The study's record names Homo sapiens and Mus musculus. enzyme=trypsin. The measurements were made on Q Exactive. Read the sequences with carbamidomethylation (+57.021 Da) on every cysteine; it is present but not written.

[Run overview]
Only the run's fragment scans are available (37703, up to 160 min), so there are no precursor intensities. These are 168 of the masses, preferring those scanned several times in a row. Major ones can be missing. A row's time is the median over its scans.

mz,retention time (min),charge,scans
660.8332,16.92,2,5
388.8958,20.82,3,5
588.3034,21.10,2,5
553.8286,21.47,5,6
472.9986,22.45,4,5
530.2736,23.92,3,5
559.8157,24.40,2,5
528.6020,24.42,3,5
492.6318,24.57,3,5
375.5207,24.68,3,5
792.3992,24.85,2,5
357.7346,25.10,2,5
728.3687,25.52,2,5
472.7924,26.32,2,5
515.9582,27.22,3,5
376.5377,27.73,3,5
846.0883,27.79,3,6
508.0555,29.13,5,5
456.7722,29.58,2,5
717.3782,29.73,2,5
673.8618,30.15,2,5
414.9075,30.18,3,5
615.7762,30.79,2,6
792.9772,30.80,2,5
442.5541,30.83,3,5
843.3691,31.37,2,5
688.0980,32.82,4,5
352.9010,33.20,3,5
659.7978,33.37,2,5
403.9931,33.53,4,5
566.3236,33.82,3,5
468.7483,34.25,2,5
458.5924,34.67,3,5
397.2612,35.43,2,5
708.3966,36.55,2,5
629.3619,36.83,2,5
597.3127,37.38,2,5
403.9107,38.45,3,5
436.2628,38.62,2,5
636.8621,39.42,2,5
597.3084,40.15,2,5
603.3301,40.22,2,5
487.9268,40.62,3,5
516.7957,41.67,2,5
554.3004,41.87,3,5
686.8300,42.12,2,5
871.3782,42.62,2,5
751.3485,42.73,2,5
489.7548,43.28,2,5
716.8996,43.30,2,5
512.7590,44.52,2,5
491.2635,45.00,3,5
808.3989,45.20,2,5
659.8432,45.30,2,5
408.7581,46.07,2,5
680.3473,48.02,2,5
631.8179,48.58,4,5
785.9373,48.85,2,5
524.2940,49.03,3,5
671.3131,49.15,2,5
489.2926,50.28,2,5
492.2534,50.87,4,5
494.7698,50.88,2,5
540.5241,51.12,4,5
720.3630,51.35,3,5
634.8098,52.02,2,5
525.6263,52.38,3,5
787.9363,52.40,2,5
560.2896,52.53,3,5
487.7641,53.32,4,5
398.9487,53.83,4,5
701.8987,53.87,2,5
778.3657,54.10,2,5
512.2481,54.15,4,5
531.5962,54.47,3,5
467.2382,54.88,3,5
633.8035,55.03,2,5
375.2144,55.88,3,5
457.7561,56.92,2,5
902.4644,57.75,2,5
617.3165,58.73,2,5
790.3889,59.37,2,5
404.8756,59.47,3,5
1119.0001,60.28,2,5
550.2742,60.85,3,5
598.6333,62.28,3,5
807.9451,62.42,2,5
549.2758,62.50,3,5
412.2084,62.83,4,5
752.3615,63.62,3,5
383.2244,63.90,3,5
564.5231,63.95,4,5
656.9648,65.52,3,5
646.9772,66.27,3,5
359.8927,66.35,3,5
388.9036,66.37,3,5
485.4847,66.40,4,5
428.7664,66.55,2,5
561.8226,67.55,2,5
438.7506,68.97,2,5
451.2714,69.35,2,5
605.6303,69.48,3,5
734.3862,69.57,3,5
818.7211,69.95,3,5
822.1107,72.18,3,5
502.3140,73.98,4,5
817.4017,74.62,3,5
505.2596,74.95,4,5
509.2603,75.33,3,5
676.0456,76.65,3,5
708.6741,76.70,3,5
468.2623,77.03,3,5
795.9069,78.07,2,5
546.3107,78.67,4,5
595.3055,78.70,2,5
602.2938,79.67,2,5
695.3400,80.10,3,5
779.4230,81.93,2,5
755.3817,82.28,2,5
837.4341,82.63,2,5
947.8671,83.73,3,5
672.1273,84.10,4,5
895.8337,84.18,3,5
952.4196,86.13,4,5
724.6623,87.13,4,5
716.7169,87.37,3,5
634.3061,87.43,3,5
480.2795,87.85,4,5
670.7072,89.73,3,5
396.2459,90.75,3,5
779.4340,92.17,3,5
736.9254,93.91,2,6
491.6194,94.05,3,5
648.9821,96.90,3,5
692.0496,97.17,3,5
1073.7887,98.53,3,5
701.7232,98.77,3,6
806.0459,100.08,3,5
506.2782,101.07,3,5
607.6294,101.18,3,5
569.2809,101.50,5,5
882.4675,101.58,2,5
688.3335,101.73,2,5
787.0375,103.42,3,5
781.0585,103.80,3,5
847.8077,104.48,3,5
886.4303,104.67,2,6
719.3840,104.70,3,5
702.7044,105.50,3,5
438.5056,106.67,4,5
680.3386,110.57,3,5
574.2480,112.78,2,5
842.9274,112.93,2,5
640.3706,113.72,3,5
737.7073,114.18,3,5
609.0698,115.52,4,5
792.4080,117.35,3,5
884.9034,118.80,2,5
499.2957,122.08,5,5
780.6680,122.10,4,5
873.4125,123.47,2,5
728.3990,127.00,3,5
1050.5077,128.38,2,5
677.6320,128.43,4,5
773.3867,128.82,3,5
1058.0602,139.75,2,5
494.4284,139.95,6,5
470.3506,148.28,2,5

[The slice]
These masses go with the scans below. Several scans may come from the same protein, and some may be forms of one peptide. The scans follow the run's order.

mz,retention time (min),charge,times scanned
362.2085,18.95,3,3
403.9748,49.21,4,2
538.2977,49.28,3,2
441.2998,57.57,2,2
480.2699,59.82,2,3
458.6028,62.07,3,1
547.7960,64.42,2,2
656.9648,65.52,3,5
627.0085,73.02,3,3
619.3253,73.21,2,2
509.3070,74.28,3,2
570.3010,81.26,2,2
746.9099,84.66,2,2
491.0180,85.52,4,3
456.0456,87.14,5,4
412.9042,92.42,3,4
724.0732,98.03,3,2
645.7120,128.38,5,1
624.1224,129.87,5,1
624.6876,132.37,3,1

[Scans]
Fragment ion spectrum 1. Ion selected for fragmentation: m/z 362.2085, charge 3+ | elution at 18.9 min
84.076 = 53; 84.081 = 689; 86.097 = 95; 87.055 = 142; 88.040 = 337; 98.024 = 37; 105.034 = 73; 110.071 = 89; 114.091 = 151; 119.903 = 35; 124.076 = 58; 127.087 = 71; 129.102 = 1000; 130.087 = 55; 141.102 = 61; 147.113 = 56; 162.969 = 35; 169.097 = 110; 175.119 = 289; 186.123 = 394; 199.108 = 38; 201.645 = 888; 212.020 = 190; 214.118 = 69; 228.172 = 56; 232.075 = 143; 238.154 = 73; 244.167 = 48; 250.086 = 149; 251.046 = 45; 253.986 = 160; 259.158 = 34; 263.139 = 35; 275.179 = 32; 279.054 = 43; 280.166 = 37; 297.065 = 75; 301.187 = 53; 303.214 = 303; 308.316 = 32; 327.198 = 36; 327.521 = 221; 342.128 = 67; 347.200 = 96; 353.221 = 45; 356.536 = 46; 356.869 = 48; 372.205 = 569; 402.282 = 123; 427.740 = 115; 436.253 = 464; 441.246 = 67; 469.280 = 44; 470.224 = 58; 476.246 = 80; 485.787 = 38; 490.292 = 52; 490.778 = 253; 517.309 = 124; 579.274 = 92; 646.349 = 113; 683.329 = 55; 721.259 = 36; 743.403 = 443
Annotation:
* 175.119 = y1 +R
* 303.214 = y2 +K
* 402.282 = y3 +V
* 201.645 = y3++
* 517.309 = y4 +D
* 259.158 = y4++
* 646.349 = y5 +E
* 743.403 = y6 +P
* 372.205 = y6++
* 436.253 = y7++ +K
* 485.787 = y8++ +V
* 214.118 = b2 +NV
* 683.329 = b6
* 427.740 = y7-NH3++
* 87.055 = a1
* 186.123 = a2
* 356.536 = precursor-NH3+++
* 228.172 = internal VK
* 342.128 = internal PED
* 470.224 = internal KPED
* 84.081 = immonium K-NH3
* 88.040 = immonium D
* 356.869 = precursor-NH3+++ 13C
Assignment: NVKPEDVKR (prob. 99%)

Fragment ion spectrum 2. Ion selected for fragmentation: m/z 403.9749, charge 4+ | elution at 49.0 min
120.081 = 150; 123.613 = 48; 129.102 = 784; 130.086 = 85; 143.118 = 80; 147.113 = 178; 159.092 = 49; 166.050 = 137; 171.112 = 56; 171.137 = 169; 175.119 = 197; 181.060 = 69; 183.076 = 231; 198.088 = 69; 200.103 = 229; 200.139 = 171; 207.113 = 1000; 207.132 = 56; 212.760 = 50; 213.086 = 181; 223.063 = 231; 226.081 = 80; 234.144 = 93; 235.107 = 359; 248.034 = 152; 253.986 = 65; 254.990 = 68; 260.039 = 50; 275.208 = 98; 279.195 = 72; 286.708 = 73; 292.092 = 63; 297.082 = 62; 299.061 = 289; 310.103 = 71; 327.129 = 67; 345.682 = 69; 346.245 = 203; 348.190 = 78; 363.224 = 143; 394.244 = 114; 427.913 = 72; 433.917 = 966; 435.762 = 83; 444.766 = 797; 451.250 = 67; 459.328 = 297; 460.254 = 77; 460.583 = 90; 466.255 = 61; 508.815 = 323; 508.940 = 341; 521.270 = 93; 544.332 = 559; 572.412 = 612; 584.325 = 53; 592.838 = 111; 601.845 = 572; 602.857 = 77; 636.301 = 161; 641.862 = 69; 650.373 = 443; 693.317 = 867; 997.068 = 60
Annotation:
* 175.119 = y1 +R
* 279.195 = y4++ +LIR
* 394.244 = y6++ +TE
* 444.766 = y7++ +T
* 508.815 = y8++ +K
* 544.332 = y9++ +A
* 363.224 = y9+++
* 601.845 = y10++ +D
* 650.373 = y11++ +P
* 433.917 = y11+++
* 200.103 = b2 +AQ
* 435.762 = y7-H2O++
* 592.838 = y10-H2O++
* 641.862 = y11-NH3++
* 183.076 = b2-NH3
* 327.129 = internal NPD
Assignment: AQNPDAKTTELIRR (prob. 99%)

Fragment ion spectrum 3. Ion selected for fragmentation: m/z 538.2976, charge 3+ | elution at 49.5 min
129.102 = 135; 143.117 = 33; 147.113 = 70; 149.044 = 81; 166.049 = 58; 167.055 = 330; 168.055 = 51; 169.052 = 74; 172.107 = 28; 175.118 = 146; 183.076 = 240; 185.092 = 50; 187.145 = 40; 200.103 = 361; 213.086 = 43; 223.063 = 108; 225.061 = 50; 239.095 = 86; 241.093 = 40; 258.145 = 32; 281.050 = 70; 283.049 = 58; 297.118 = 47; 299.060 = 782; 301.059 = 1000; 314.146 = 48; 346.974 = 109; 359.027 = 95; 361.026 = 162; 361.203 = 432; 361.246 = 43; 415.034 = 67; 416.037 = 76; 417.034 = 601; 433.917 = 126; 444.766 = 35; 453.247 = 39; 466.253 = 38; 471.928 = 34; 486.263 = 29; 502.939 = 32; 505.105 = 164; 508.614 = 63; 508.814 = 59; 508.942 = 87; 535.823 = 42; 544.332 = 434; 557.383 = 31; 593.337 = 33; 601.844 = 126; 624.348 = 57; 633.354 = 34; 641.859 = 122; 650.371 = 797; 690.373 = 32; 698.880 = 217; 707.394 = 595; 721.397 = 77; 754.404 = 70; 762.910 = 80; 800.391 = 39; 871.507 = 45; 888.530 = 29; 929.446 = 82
Same neutral mass as scan 2, at another charge and at about the same time. Recurring here: that scan's b2, y1, y7++, y8++, y9++, y10++, y11++ and y11+++.
Annotation:
* 175.118 = y1 +R
* 557.383 = y4 +LIR
* 888.530 = y7 +TTE
* 444.766 = y7++
* 508.814 = y8++ +K
* 544.332 = y9++ +A
* 601.844 = y10++ +D
* 650.371 = y11++ +P
* 433.917 = y11+++
* 707.394 = y12++ +N
* 471.928 = y12+++
* 200.103 = b2 +AQ
* 314.146 = b3 +N
* 535.823 = y9-NH3++
* 593.337 = y10-NH3++
* 641.859 = y11-NH3++
* 698.880 = y12-NH3++
* 762.910 = y13-NH3++
* 183.076 = b2-NH3
* 297.118 = b3-NH3
* 172.107 = a2
Assignment: AQNPDAKTTELIRR (prob. 99%)

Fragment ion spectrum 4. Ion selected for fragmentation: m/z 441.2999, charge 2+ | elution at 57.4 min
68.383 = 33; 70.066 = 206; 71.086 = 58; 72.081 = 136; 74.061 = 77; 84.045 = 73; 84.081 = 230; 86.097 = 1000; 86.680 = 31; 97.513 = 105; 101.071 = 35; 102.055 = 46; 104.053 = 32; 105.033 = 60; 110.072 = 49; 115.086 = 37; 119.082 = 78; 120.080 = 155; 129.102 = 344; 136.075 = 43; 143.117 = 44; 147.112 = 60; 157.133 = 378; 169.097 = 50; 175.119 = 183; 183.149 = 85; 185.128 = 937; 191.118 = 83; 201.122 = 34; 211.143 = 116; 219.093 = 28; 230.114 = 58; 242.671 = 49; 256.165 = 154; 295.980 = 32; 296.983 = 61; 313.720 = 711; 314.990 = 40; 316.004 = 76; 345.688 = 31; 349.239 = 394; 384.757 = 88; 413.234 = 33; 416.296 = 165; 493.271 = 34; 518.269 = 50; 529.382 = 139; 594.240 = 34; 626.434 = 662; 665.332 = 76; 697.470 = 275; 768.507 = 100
Annotation:
* 175.119 = y1 +R
* 416.296 = y3 +LK
* 529.382 = y4 +L
* 626.434 = y5 +P
* 313.720 = y5++
* 697.470 = y6 +A
* 349.239 = y6++
* 768.507 = y7 +A
* 384.757 = y7++
* 185.128 = b2 +LA
* 256.165 = b3 +A
* 157.133 = a2
* 169.097 = internal AP
* 183.149 = internal PL-CO
* 211.143 = internal PL
* 70.066 = immonium P
* 84.081 = immonium K-NH3
* 86.097 = immonium L/I
Assignment: LAAPLLKR (prob. 99%)

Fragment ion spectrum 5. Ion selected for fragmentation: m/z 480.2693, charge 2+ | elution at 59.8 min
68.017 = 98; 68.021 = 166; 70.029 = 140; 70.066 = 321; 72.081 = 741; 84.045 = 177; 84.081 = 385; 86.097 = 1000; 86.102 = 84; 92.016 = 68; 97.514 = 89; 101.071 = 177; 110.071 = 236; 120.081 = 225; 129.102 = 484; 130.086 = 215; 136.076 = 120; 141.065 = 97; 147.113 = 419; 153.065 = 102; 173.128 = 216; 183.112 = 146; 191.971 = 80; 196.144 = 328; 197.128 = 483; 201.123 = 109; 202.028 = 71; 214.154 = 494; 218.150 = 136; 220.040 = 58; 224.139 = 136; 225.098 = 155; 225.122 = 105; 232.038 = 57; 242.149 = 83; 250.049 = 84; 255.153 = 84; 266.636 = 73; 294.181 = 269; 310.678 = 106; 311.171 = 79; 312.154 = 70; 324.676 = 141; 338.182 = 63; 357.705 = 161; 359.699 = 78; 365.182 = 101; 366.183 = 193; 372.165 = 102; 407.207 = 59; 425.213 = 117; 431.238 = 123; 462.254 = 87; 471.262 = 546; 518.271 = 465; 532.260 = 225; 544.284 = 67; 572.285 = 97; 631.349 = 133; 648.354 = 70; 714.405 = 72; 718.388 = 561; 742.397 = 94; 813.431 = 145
Annotation:
* 147.113 = y1 +K
* 294.181 = y2 +F
* 431.238 = y3 +H
* 518.271 = y4 +S
* 631.349 = y5 +I
* 718.388 = y6 +S
* 359.699 = y6++
* 242.149 = b2 +QL
* 813.431 = b7
* 129.102 = y1-H2O
* 130.086 = y1-NH3
* 224.139 = b2-H2O
* 225.122 = b2-NH3
* 311.171 = b3-H2O
* 312.154 = b3-NH3
* 324.676 = b6-H2O++
* 101.071 = a1
* 214.154 = a2
* 471.262 = precursor-H2O++
* 173.128 = internal LS-CO
* 183.112 = internal LS-H2O
* 201.123 = internal LS
* 225.098 = internal SH
* 338.182 = internal ISH
* 372.165 = internal SHF
* 425.213 = internal SISH
* 84.045 = immonium Q-NH3
* 84.081 = immonium K-NH3
* 86.097 = immonium L/I
* 110.071 = immonium H
* 120.081 = immonium F
Assignment: QLSISHFK (prob. 99%)

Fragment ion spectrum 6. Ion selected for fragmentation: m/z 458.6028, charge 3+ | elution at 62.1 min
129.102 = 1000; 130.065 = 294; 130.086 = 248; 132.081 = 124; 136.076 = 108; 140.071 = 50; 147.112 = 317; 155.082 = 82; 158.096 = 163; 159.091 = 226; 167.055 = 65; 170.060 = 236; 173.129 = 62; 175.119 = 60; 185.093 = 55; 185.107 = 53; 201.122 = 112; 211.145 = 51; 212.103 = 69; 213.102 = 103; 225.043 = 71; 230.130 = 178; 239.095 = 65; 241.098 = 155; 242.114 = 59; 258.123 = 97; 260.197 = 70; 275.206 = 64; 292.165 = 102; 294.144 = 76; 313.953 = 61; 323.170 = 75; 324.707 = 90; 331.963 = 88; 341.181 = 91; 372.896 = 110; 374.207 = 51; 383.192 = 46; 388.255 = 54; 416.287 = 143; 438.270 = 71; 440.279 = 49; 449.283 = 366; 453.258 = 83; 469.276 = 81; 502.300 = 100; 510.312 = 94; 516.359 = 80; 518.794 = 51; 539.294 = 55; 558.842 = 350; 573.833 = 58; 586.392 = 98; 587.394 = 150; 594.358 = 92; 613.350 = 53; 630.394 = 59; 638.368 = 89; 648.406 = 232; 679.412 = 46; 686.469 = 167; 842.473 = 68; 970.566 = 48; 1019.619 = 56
Annotation:
* 147.112 = y1 +K
* 275.206 = y2 +K
* 438.270 = y3 +Y
* 648.406 = y5 +PI
* 324.707 = y5++
* 1019.619 = y9
* 510.312 = y9++
* 558.842 = y10++ +P
* 372.896 = y10+++
* 594.358 = y11++ +A
* 258.123 = b2 +WA
* 129.102 = y1-H2O
* 130.086 = y1-NH3
* 230.130 = a2
* 242.114 = internal PGS
* 341.181 = internal PGSV
* 374.207 = internal PIY
* 469.276 = internal PGSVK
* 502.300 = internal KPIY
* 136.076 = immonium Y
* 159.091 = immonium W
Assignment: WAPGSVKPIYKK (prob. 99%)

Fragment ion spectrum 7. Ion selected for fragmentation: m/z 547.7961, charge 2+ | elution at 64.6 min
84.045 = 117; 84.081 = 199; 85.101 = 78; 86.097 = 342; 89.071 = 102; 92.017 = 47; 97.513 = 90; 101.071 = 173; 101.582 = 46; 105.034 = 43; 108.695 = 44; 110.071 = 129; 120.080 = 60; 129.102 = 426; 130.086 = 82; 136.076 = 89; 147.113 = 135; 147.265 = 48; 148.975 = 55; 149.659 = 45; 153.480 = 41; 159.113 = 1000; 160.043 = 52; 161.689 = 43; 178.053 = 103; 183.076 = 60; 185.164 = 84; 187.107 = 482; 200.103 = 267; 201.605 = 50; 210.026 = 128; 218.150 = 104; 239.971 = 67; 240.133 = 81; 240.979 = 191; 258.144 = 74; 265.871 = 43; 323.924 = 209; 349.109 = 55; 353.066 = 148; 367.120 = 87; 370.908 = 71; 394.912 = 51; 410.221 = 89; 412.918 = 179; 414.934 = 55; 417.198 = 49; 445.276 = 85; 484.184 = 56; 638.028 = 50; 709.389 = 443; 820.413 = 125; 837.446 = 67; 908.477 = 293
Annotation:
* 147.113 = y1 +K
* 218.150 = y2 +A
* 445.276 = y5 +GGI
* 709.389 = y7 +YT
* 837.446 = y8 +Q
* 908.477 = y9 +A
* 187.107 = b2 +SV
* 258.144 = b3 +A
* 129.102 = y1-H2O
* 130.086 = y1-NH3
* 820.413 = y8-NH3
* 410.221 = y8-H2O++
* 240.133 = b3-H2O
* 159.113 = a2
* 200.103 = internal AQ
* 84.045 = immonium Q-NH3
* 84.081 = immonium K-NH3
* 86.097 = immonium L/I
* 101.071 = immonium Q
* 136.076 = immonium Y
Assignment: SVAQYTGGIAK (prob. 99%)

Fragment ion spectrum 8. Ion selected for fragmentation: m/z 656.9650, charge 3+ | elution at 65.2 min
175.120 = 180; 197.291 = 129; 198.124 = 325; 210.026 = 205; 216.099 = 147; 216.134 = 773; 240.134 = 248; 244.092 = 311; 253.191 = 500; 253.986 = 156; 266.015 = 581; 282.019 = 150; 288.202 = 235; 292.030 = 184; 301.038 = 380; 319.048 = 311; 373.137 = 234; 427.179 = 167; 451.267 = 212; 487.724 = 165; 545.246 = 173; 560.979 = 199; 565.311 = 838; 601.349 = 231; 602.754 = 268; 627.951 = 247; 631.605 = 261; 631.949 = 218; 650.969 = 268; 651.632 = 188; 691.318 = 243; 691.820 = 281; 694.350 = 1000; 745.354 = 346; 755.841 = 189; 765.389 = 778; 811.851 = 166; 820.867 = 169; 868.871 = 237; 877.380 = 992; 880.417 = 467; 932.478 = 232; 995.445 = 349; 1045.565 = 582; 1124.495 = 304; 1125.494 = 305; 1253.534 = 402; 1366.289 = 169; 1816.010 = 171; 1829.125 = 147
Annotation:
* 288.202 = y2 +RL
* 451.267 = y3 +Y
* 565.311 = y4 +N
* 694.350 = y5 +E
* 765.389 = y6 +A
* 880.417 = y7 +D
* 995.445 = y8 +D
* 1124.495 = y9 +E
* 1253.534 = y10 +E
* 691.318 = y11++ +K
* 755.841 = y12++ +E
* 877.380 = y14++ +NE
* 627.951 = y15+++ +K
* 216.134 = b2 +SK
* 487.724 = b8++
* 545.246 = b9++ +D
* 602.754 = b10++ +D
* 811.851 = y13-NH3++
* 868.871 = y14-NH3++
* 198.124 = b2-H2O
* 650.969 = precursor-H2O+++
* 216.099 = internal NE-CO
* 244.092 = internal NE
* 373.137 = internal NEE
* 691.820 = y11++ 13C
* 1125.494 = y9 13C
Assignment: SKNEEKEEDDAENYRL (prob. 99%)

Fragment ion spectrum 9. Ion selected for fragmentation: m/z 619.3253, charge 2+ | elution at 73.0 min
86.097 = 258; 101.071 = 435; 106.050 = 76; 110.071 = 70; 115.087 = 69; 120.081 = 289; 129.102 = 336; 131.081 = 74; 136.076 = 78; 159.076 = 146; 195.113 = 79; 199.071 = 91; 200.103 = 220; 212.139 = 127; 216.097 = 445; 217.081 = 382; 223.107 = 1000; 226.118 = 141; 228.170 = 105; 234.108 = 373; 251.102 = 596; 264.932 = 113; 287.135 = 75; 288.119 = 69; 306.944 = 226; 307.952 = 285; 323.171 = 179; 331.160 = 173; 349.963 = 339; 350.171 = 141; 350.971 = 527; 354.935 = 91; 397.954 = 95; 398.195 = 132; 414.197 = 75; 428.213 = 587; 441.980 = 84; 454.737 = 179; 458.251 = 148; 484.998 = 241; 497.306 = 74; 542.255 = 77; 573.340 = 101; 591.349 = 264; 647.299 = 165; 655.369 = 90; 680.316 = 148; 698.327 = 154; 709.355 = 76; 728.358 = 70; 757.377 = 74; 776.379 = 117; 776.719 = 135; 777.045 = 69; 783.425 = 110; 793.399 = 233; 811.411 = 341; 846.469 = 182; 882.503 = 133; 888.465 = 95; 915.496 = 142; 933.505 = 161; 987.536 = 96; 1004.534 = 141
Annotation:
* 106.050 = y1 +S
* 234.108 = y2 +Q
* 647.299 = y7
* 987.536 = y10 +VKL
* 251.102 = b2 +SY
* 350.171 = b3 +V
* 591.349 = b5 +KL
* 846.469 = b8 +PSA
* 933.505 = b9 +S
* 1004.534 = b10 +A
* 216.097 = y2-H2O
* 217.081 = y2-NH3
* 287.135 = y3-H2O
* 288.119 = y3-NH3
* 573.340 = b5-H2O
* 915.496 = b9-H2O
* 458.251 = b9-H2O++
* 223.107 = a2
* 131.081 = internal SA-CO
* 159.076 = internal SA
* 200.103 = internal AQ
* 228.170 = internal VK
* 414.197 = internal PSASA
* 542.255 = internal PSASAQ
* 86.097 = immonium L/I
* 101.071 = immonium Q
* 136.076 = immonium Y
Assignment: SYVKLPSASAQS (prob. 99%)

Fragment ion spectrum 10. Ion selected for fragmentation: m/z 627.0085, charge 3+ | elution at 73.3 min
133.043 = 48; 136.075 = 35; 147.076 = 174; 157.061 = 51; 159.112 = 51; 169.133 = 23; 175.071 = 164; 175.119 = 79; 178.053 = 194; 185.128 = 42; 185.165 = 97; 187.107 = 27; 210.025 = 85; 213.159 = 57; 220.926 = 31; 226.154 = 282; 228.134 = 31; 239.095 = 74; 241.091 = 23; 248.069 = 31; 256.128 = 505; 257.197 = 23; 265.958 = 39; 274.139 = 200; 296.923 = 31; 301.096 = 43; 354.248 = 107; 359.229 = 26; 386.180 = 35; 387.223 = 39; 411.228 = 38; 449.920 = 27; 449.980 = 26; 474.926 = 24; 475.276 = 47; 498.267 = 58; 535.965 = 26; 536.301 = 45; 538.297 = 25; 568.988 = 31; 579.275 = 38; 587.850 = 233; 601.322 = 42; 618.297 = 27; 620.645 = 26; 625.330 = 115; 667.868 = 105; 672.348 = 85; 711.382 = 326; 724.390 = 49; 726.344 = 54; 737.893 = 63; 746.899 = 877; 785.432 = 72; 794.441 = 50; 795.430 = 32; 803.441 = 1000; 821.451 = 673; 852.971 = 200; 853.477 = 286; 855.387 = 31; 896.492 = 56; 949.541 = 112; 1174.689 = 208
Annotation:
* 175.119 = y1 +R
* 538.297 = y4 +SYL
* 625.330 = y5 +S
* 821.451 = y7 +PV
* 411.228 = y7++
* 949.541 = y8 +K
* 475.276 = y8++
* 1174.689 = y10 +PK
* 587.850 = y10++
* 667.868 = y11++ +C
* 711.382 = y12++ +S
* 746.899 = y13++ +A
* 803.441 = y14++ +L
* 535.965 = y14+++
* 852.971 = y15++ +V
* 568.988 = y15+++
* 896.492 = y16++ +S
* 175.071 = b2 +SS
* 274.139 = b3 +V
* 387.223 = b4 +L
* 737.893 = y13-H2O++
* 794.441 = y14-H2O++
* 157.061 = b2-H2O
* 256.128 = b3-H2O
* 147.076 = a2
* 359.229 = a4
* 159.112 = internal SV-CO
* 185.128 = internal LA
* 185.165 = internal VL-CO
* 187.107 = internal SV
* 213.159 = internal VL
* 226.154 = internal PK
* 248.069 = internal SC
* 257.197 = internal KK
* 354.248 = internal PKK
* 133.043 = immonium C(cam)
* 136.075 = immonium Y
* 536.301 = y14+++ 13C
* 853.477 = y15++ 13C
Assignment: SSVLASCPKKPVSSYLR (prob. 99%)

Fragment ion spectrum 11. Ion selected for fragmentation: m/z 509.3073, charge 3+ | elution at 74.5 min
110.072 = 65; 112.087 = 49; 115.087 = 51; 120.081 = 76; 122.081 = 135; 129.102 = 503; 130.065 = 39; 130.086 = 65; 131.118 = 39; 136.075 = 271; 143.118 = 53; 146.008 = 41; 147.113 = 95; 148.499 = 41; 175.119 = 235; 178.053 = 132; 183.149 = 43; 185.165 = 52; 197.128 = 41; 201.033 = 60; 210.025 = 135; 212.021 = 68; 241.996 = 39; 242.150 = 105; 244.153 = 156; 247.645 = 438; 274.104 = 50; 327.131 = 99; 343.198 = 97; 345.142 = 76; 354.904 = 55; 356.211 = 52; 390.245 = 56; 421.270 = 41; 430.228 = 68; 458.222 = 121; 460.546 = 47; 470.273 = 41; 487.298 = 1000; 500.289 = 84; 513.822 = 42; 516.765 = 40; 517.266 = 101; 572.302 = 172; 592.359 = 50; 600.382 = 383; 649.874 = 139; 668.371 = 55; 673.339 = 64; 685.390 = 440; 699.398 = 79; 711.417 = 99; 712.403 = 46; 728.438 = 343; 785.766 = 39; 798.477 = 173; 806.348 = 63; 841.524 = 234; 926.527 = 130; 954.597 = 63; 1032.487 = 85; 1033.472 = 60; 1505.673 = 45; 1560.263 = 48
Annotation:
* 175.119 = y1 +R
* 390.245 = y3 +SK
* 487.298 = y4 +P
* 244.153 = y4++
* 600.382 = y5 +L
* 728.438 = y6 +Q
* 841.524 = y7 +I
* 421.270 = y7++
* 592.359 = y11++
* 649.874 = y12++ +N[Deamidated]
* 343.198 = b3 +KVN[Deamidated]
* 572.302 = b6 +GTA
* 685.390 = b7 +I
* 798.477 = b8 +I
* 926.527 = b9 +Q
* 470.273 = y4-NH3
* 711.417 = y6-NH3
* 356.211 = y6-NH3++
* 242.150 = internal IQ
* 274.104 = internal N[Deamidated]GT
* 345.142 = internal N[Deamidated]GTA
* 112.087 = immonium R-NH3
Assignment: KVN[Deamidated]GTAIIQLPSKR (prob. 98%)

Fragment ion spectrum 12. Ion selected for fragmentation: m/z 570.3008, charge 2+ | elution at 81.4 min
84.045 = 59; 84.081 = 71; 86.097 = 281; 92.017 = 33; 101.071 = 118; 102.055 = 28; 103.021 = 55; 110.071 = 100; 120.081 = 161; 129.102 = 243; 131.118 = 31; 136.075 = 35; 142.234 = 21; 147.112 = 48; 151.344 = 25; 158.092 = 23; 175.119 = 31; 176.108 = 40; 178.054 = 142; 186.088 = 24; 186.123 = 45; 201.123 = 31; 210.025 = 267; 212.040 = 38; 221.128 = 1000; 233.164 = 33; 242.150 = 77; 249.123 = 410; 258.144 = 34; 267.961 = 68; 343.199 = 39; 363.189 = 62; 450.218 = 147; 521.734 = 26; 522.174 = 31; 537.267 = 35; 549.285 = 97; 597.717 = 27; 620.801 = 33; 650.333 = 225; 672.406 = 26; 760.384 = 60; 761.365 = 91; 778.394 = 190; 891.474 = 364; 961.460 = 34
Annotation:
* 147.112 = y1 +K
* 363.189 = y3 +SE
* 450.218 = y4 +S
* 549.285 = y5 +V
* 650.333 = y6 +T
* 778.394 = y7 +Q
* 891.474 = y8 +L
* 249.123 = b2 +TF
* 129.102 = y1-H2O
* 258.144 = y2-H2O
* 761.365 = y7-NH3
* 760.384 = b7-NH3
* 221.128 = a2
* 201.123 = internal TV
* 242.150 = internal LQ
* 343.199 = internal LQT
* 84.045 = immonium E-H2O
* 84.081 = immonium K-NH3
* 86.097 = immonium L/I
* 101.071 = immonium Q
* 102.055 = immonium E
* 120.081 = immonium F
Assignment: TFLQTVSSEK (prob. 99%)

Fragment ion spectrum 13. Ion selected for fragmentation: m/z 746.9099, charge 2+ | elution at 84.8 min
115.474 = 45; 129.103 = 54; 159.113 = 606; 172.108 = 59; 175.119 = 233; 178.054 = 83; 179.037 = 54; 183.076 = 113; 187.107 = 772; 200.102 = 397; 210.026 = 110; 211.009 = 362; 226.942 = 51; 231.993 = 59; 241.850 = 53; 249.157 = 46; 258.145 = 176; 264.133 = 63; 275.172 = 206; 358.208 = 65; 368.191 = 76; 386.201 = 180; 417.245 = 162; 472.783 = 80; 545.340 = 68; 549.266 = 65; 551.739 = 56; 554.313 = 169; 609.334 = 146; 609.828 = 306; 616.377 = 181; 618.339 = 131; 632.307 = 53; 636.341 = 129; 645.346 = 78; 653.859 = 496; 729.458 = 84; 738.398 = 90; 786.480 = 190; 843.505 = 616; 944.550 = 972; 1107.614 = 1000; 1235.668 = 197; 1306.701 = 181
Against scan 7, the neutral mass is about 398.23 Da heavier. The peaks in common include that scan's b2 and b3. Moved by the same mass: that scan's y1 to 545.340 (y4 here), y2 to 616.377 (y5 here), y5 to 843.505 (y8 here), y7 to 1107.614 (y10 here), y8 to 1235.668 (y11 here).
Annotation:
* 175.119 = y1 +R
* 417.245 = y3 +LE
* 545.340 = y4 +K
* 616.377 = y5 +A
* 729.458 = y6 +I
* 786.480 = y7 +G
* 843.505 = y8 +G
* 944.550 = y9 +T
* 472.783 = y9++
* 1107.614 = y10 +Y
* 554.313 = y10++
* 1235.668 = y11 +Q
* 618.339 = y11++
* 1306.701 = y12 +A
* 653.859 = y12++
* 187.107 = b2 +SV
* 258.145 = b3 +A
* 386.201 = b4 +Q
* 549.266 = b5 +Y
* 609.334 = y11-H2O++
* 609.828 = y11-NH3++
* 645.346 = y12-NH3++
* 368.191 = b4-H2O
* 632.307 = b6-H2O
* 159.113 = a2
* 358.208 = a4
* 738.398 = precursor-NH3++
* 172.108 = internal AQ-CO
* 200.102 = internal AQ
Assignment: SVAQYTGGIAKLER (prob. 99%)

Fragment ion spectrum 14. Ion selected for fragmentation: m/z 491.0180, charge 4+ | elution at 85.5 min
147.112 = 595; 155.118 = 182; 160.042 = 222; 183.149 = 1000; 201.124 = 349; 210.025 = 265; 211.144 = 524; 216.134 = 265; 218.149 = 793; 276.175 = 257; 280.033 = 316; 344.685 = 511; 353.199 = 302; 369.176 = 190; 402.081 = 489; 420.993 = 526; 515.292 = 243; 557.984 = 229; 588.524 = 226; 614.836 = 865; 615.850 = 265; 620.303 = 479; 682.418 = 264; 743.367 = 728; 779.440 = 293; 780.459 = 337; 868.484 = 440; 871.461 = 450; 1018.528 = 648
Annotation:
* 147.112 = y1 +K
* 218.149 = y2 +A
* 743.367 = y7
* 871.461 = y8 +K
* 1018.528 = y9 +F
* 614.836 = y11++ +PI
* 620.303 = b5
* 201.124 = y2-NH3
* 183.149 = internal LP-CO
* 211.144 = internal LP
* 216.134 = internal SK
Assignment: FSKEQLPIFKAQNPDAK (prob. 90%)

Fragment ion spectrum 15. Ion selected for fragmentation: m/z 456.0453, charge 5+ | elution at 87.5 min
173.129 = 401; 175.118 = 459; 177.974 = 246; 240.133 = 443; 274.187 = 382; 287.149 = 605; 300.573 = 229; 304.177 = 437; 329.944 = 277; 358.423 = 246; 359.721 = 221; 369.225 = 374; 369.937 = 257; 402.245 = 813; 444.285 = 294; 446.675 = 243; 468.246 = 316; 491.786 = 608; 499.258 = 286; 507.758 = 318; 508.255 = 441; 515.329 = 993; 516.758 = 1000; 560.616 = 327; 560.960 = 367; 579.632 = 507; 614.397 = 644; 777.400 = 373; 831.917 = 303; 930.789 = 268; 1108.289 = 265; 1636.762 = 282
Annotation:
* 175.118 = y1 +R
* 274.187 = y2 +V
* 402.245 = y3 +Q
* 515.329 = y4 +I
* 614.397 = y5 +V
* 304.177 = b2 +FR
* 516.758 = b9++
* 831.917 = b14++
* 491.786 = y8-H2O++
* 287.149 = b2-NH3
* 507.758 = b9-H2O++
Assignment: FRPEETKSGPFEEKVIQVR (prob. 90%)

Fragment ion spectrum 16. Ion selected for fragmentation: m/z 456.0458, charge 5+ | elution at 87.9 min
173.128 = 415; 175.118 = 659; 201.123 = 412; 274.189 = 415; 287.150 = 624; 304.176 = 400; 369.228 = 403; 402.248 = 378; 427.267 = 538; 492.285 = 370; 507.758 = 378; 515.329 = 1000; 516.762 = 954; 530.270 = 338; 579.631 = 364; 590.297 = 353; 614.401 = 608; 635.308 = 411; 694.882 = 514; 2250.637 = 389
The same precursor as scan 15 and at about the same time. Shared peaks include that scan's b2, b9++, y1, y2, y3, y4 and y5.
Annotation:
* 175.118 = y1 +R
* 274.189 = y2 +V
* 402.248 = y3 +Q
* 515.329 = y4 +I
* 614.401 = y5 +V
* 694.882 = y12++
* 304.176 = b2 +FR
* 530.270 = b4 +PE
* 516.762 = b9++
* 427.267 = y7-H2O++
* 492.285 = y8-NH3++
* 287.150 = b2-NH3
* 507.758 = b9-H2O++
Assignment: FRPEETKSGPFEEKVIQVR (prob. 99%)

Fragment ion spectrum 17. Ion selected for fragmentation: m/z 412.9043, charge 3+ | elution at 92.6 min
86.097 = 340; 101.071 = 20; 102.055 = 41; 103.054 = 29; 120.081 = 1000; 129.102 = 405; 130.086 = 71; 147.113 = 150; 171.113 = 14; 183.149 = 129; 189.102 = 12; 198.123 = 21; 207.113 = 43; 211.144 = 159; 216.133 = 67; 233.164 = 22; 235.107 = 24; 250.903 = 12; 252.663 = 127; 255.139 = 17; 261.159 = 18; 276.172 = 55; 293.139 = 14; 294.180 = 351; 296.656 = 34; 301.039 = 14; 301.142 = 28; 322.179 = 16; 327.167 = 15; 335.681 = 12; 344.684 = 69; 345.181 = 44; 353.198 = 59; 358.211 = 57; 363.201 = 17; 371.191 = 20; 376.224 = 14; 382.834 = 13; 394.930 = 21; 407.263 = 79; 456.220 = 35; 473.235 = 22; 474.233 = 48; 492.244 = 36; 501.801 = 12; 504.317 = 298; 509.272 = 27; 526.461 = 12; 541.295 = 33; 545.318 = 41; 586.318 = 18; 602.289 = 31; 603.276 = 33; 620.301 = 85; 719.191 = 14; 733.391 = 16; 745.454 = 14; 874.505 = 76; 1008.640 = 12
Compared with scan 14, this peptide measures about 724.35 Da lighter. Shared peaks include that scan's b5 and y1. Moved by the same mass, divided by the ion's charge: scan 14's y9 to 294.180 (y2 here), y11++ to 252.663 (y4++ here).
Annotation:
* 147.113 = y1 +K
* 294.180 = y2 +F
* 407.263 = y3 +I
* 504.317 = y4 +P
* 252.663 = y4++
* 745.454 = y6 +QL
* 874.505 = y7 +E
* 501.801 = y8++ +K
* 545.318 = y9++ +S
* 235.107 = b2 +FS
* 363.201 = b3 +K
* 492.244 = b4 +E
* 620.301 = b5 +Q
* 733.391 = b6 +L
* 129.102 = y1-H2O
* 130.086 = y1-NH3
* 276.172 = y2-H2O
* 474.233 = b4-H2O
* 602.289 = b5-H2O
* 603.276 = b5-NH3
* 207.113 = a2
* 183.149 = internal LP-CO
* 198.123 = internal SK-H2O
* 211.144 = internal LP
* 216.133 = internal SK
* 233.164 = internal IF-CO
* 261.159 = internal IF
* 358.211 = internal PIF
* 371.191 = internal EQL
* 473.235 = internal SKEQ
* 86.097 = immonium L/I
* 101.071 = immonium Q
* 102.055 = immonium E
* 120.081 = immonium F
Assignment: FSKEQLPIFK (prob. 99%)

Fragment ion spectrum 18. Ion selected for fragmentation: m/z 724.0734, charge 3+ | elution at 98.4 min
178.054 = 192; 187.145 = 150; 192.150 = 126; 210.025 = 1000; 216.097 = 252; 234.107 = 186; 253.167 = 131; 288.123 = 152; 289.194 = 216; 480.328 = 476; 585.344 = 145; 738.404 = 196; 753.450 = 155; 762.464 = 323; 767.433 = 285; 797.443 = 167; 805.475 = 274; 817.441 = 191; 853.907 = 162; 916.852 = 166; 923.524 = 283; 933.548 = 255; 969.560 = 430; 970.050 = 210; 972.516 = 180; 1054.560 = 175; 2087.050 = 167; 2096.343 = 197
Annotation:
* 234.107 = y2 +QS
* 480.328 = b4
* 289.194 = b5++ +P
* 805.475 = b7 +PM
* 762.464 = b13++
* 933.548 = b17++
* 216.097 = y2-H2O
* 288.123 = y3-NH3
* 253.167 = b2-NH3
* 753.450 = b13-H2O++
Assignment: IRPLPPMKSYVKLPSASAQS (prob. 90%)

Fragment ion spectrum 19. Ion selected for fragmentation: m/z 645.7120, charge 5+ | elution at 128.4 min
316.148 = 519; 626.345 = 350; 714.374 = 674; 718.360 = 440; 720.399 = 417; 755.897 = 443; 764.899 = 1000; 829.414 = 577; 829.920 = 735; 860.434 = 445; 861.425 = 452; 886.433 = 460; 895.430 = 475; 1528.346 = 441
Annotation:
* 720.399 = y6
* 714.374 = y12++
* 764.899 = y13++ +T
* 829.414 = y14++ +E
* 316.148 = b3 +VTD
* 755.897 = y13-H2O++
* 886.433 = y15-NH3++
* 829.920 = y14++ 13C
Assignment: VTDMFTDQEKQLMETTTEFTKKDTQTK (prob. 60%)

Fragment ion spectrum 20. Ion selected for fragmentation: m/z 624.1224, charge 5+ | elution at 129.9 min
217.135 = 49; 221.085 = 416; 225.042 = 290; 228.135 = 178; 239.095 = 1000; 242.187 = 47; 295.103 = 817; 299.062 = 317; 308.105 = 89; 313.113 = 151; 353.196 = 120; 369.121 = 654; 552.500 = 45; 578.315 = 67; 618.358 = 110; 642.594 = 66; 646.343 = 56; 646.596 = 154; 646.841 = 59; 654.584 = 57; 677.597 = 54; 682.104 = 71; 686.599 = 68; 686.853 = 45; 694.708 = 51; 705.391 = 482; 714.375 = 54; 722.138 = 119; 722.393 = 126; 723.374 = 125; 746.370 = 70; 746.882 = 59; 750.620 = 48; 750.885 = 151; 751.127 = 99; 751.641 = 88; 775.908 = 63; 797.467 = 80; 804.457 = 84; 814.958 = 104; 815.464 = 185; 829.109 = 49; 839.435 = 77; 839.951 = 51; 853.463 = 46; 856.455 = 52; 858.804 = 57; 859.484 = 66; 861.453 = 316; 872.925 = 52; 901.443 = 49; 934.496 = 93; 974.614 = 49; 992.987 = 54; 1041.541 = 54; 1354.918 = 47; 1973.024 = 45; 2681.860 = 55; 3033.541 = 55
Annotation:
* 618.358 = y5
* 705.391 = y6 +S
* 353.196 = y6++
* 804.457 = y7 +V
* 934.496 = y16++
* 829.109 = y21+++
* 861.453 = y22+++ +P
* 228.135 = b2 +VQ
Assignment: VQFCPFEKNVESTRTFLQTVSSEKVR (prob. 90%)

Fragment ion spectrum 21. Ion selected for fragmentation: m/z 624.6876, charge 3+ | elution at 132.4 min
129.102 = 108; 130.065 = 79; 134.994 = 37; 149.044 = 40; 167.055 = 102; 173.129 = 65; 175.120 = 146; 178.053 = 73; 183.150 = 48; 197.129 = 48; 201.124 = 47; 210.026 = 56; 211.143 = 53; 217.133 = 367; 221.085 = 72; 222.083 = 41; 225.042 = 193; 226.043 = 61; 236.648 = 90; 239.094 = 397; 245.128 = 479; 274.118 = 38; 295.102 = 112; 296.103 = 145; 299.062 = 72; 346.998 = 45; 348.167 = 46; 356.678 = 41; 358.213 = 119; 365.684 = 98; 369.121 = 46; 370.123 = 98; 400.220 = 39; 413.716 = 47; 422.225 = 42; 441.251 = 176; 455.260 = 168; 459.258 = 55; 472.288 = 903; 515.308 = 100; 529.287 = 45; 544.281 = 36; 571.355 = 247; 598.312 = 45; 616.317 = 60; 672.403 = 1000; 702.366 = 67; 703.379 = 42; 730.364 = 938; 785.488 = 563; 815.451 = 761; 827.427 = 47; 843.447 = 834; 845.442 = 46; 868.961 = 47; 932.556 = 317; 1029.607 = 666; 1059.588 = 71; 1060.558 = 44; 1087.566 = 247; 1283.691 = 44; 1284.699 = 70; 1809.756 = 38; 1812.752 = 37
Annotation:
* 175.120 = y1 +R
* 472.288 = y4 +PLS
* 236.648 = y4++
* 571.355 = y5 +V
* 672.403 = y6 +T
* 785.488 = y7 +I
* 932.556 = y8 +F
* 1029.607 = y9 +P
* 515.308 = y9++
* 529.287 = b4
* 616.317 = b5 +S
* 730.364 = b6 +N
* 365.684 = b6++
* 843.447 = b7 +I
* 422.225 = b7++
* 1087.566 = b9 +PF
* 455.260 = y4-NH3
* 598.312 = b5-H2O
* 356.678 = b6-H2O++
* 413.716 = b7-NH3++
* 1283.691 = b11-H2O
* 702.366 = a6
* 815.451 = a7
* 173.129 = internal TV-CO
* 183.150 = internal IP-CO
* 197.129 = internal VP
* 201.124 = internal TV
* 211.143 = internal IP
* 217.133 = internal PF-CO
* 245.128 = internal PF
* 274.118 = internal SW
* 358.213 = internal IPF
* 459.258 = internal PFIT
* 1284.699 = b11-H2O 13C
Assignment: VRSWSNIPFITVPLSR (prob. 99%)

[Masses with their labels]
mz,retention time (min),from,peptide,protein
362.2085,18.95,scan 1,NVKPEDVKR,PMPCA
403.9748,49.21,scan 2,AQNPDAKTTELIRR,TFAM
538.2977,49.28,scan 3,AQNPDAKTTELIRR,TFAM
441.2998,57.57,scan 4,LAAPLLKR,ALDH18A1
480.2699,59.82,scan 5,QLSISHFK,TFB1M
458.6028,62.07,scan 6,WAPGSVKPIYKK,MRPS18A
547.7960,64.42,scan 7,SVAQYTGGIAK,PMPCA
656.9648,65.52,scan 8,SKNEEKEEDDAENYRL,TFB1M
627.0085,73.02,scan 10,SSVLASCPKKPVSSYLR,TFAM
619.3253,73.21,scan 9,SYVKLPSASAQS,MRPL2
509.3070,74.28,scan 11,KVN[Deamidated]GTAIIQLPSKR,MRPL2
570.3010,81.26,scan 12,TFLQTVSSEK,MRPL53
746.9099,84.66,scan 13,SVAQYTGGIAKLER,PMPCA
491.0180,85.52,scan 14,FSKEQLPIFKAQNPDAK,TFAM
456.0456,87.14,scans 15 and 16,FRPEETKSGPFEEKVIQVR,MRPL2
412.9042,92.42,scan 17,FSKEQLPIFK,TFAM
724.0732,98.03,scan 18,IRPLPPMKSYVKLPSASAQS,MRPL2
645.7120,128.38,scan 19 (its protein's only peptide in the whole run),VTDMFTDQEKQLMETTTEFTKKDTQTK (uncertain),"CCDC90B, if the peptide is right (rests on one peptide)"
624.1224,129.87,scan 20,VQFCPFEKNVESTRTFLQTVSSEKVR,MRPL53
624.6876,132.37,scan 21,VRSWSNIPFITVPLSR,ALDH18A1

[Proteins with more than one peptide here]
- Scans 1, 7 and 13: 3 peptides of Mitochondrial-processing peptidase subunit alpha (PMPCA, Q10713). These scans cover residues 289-302 and 471-479 of its 525 residues.
- Scans 2, 3, 10, 14 and 17: 4 peptides of Transcription factor A, mitochondrial (TFAM, Q00059). These scans cover residues 43-83 of its 246 residues.
- Scans 4 and 21: 2 peptides of Delta-1-pyrroline-5-carboxylate synthase (ALDH18A1, P54886). These scans cover residues 40-55 and 418-425 of its 795 residues.
- Scans 5 and 8: 2 peptides of Dimethyladenosine transferase 1, mitochondrial (TFB1M, Q8WVM0). These scans cover residues 294-301 and 331-346 of its 346 residues.
- Scans 9, 11, 15, 16 and 18: 4 peptides of Large ribosomal subunit protein uL2m (MRPL2, Q5T653). These scans cover residues 112-130, 219-232 and 286-305 of its 305 residues.
- Scans 12 and 20: 2 peptides of Large ribosomal subunit protein mL53 (MRPL53, Q96EL3). These scans cover residues 18-43 of its 112 residues.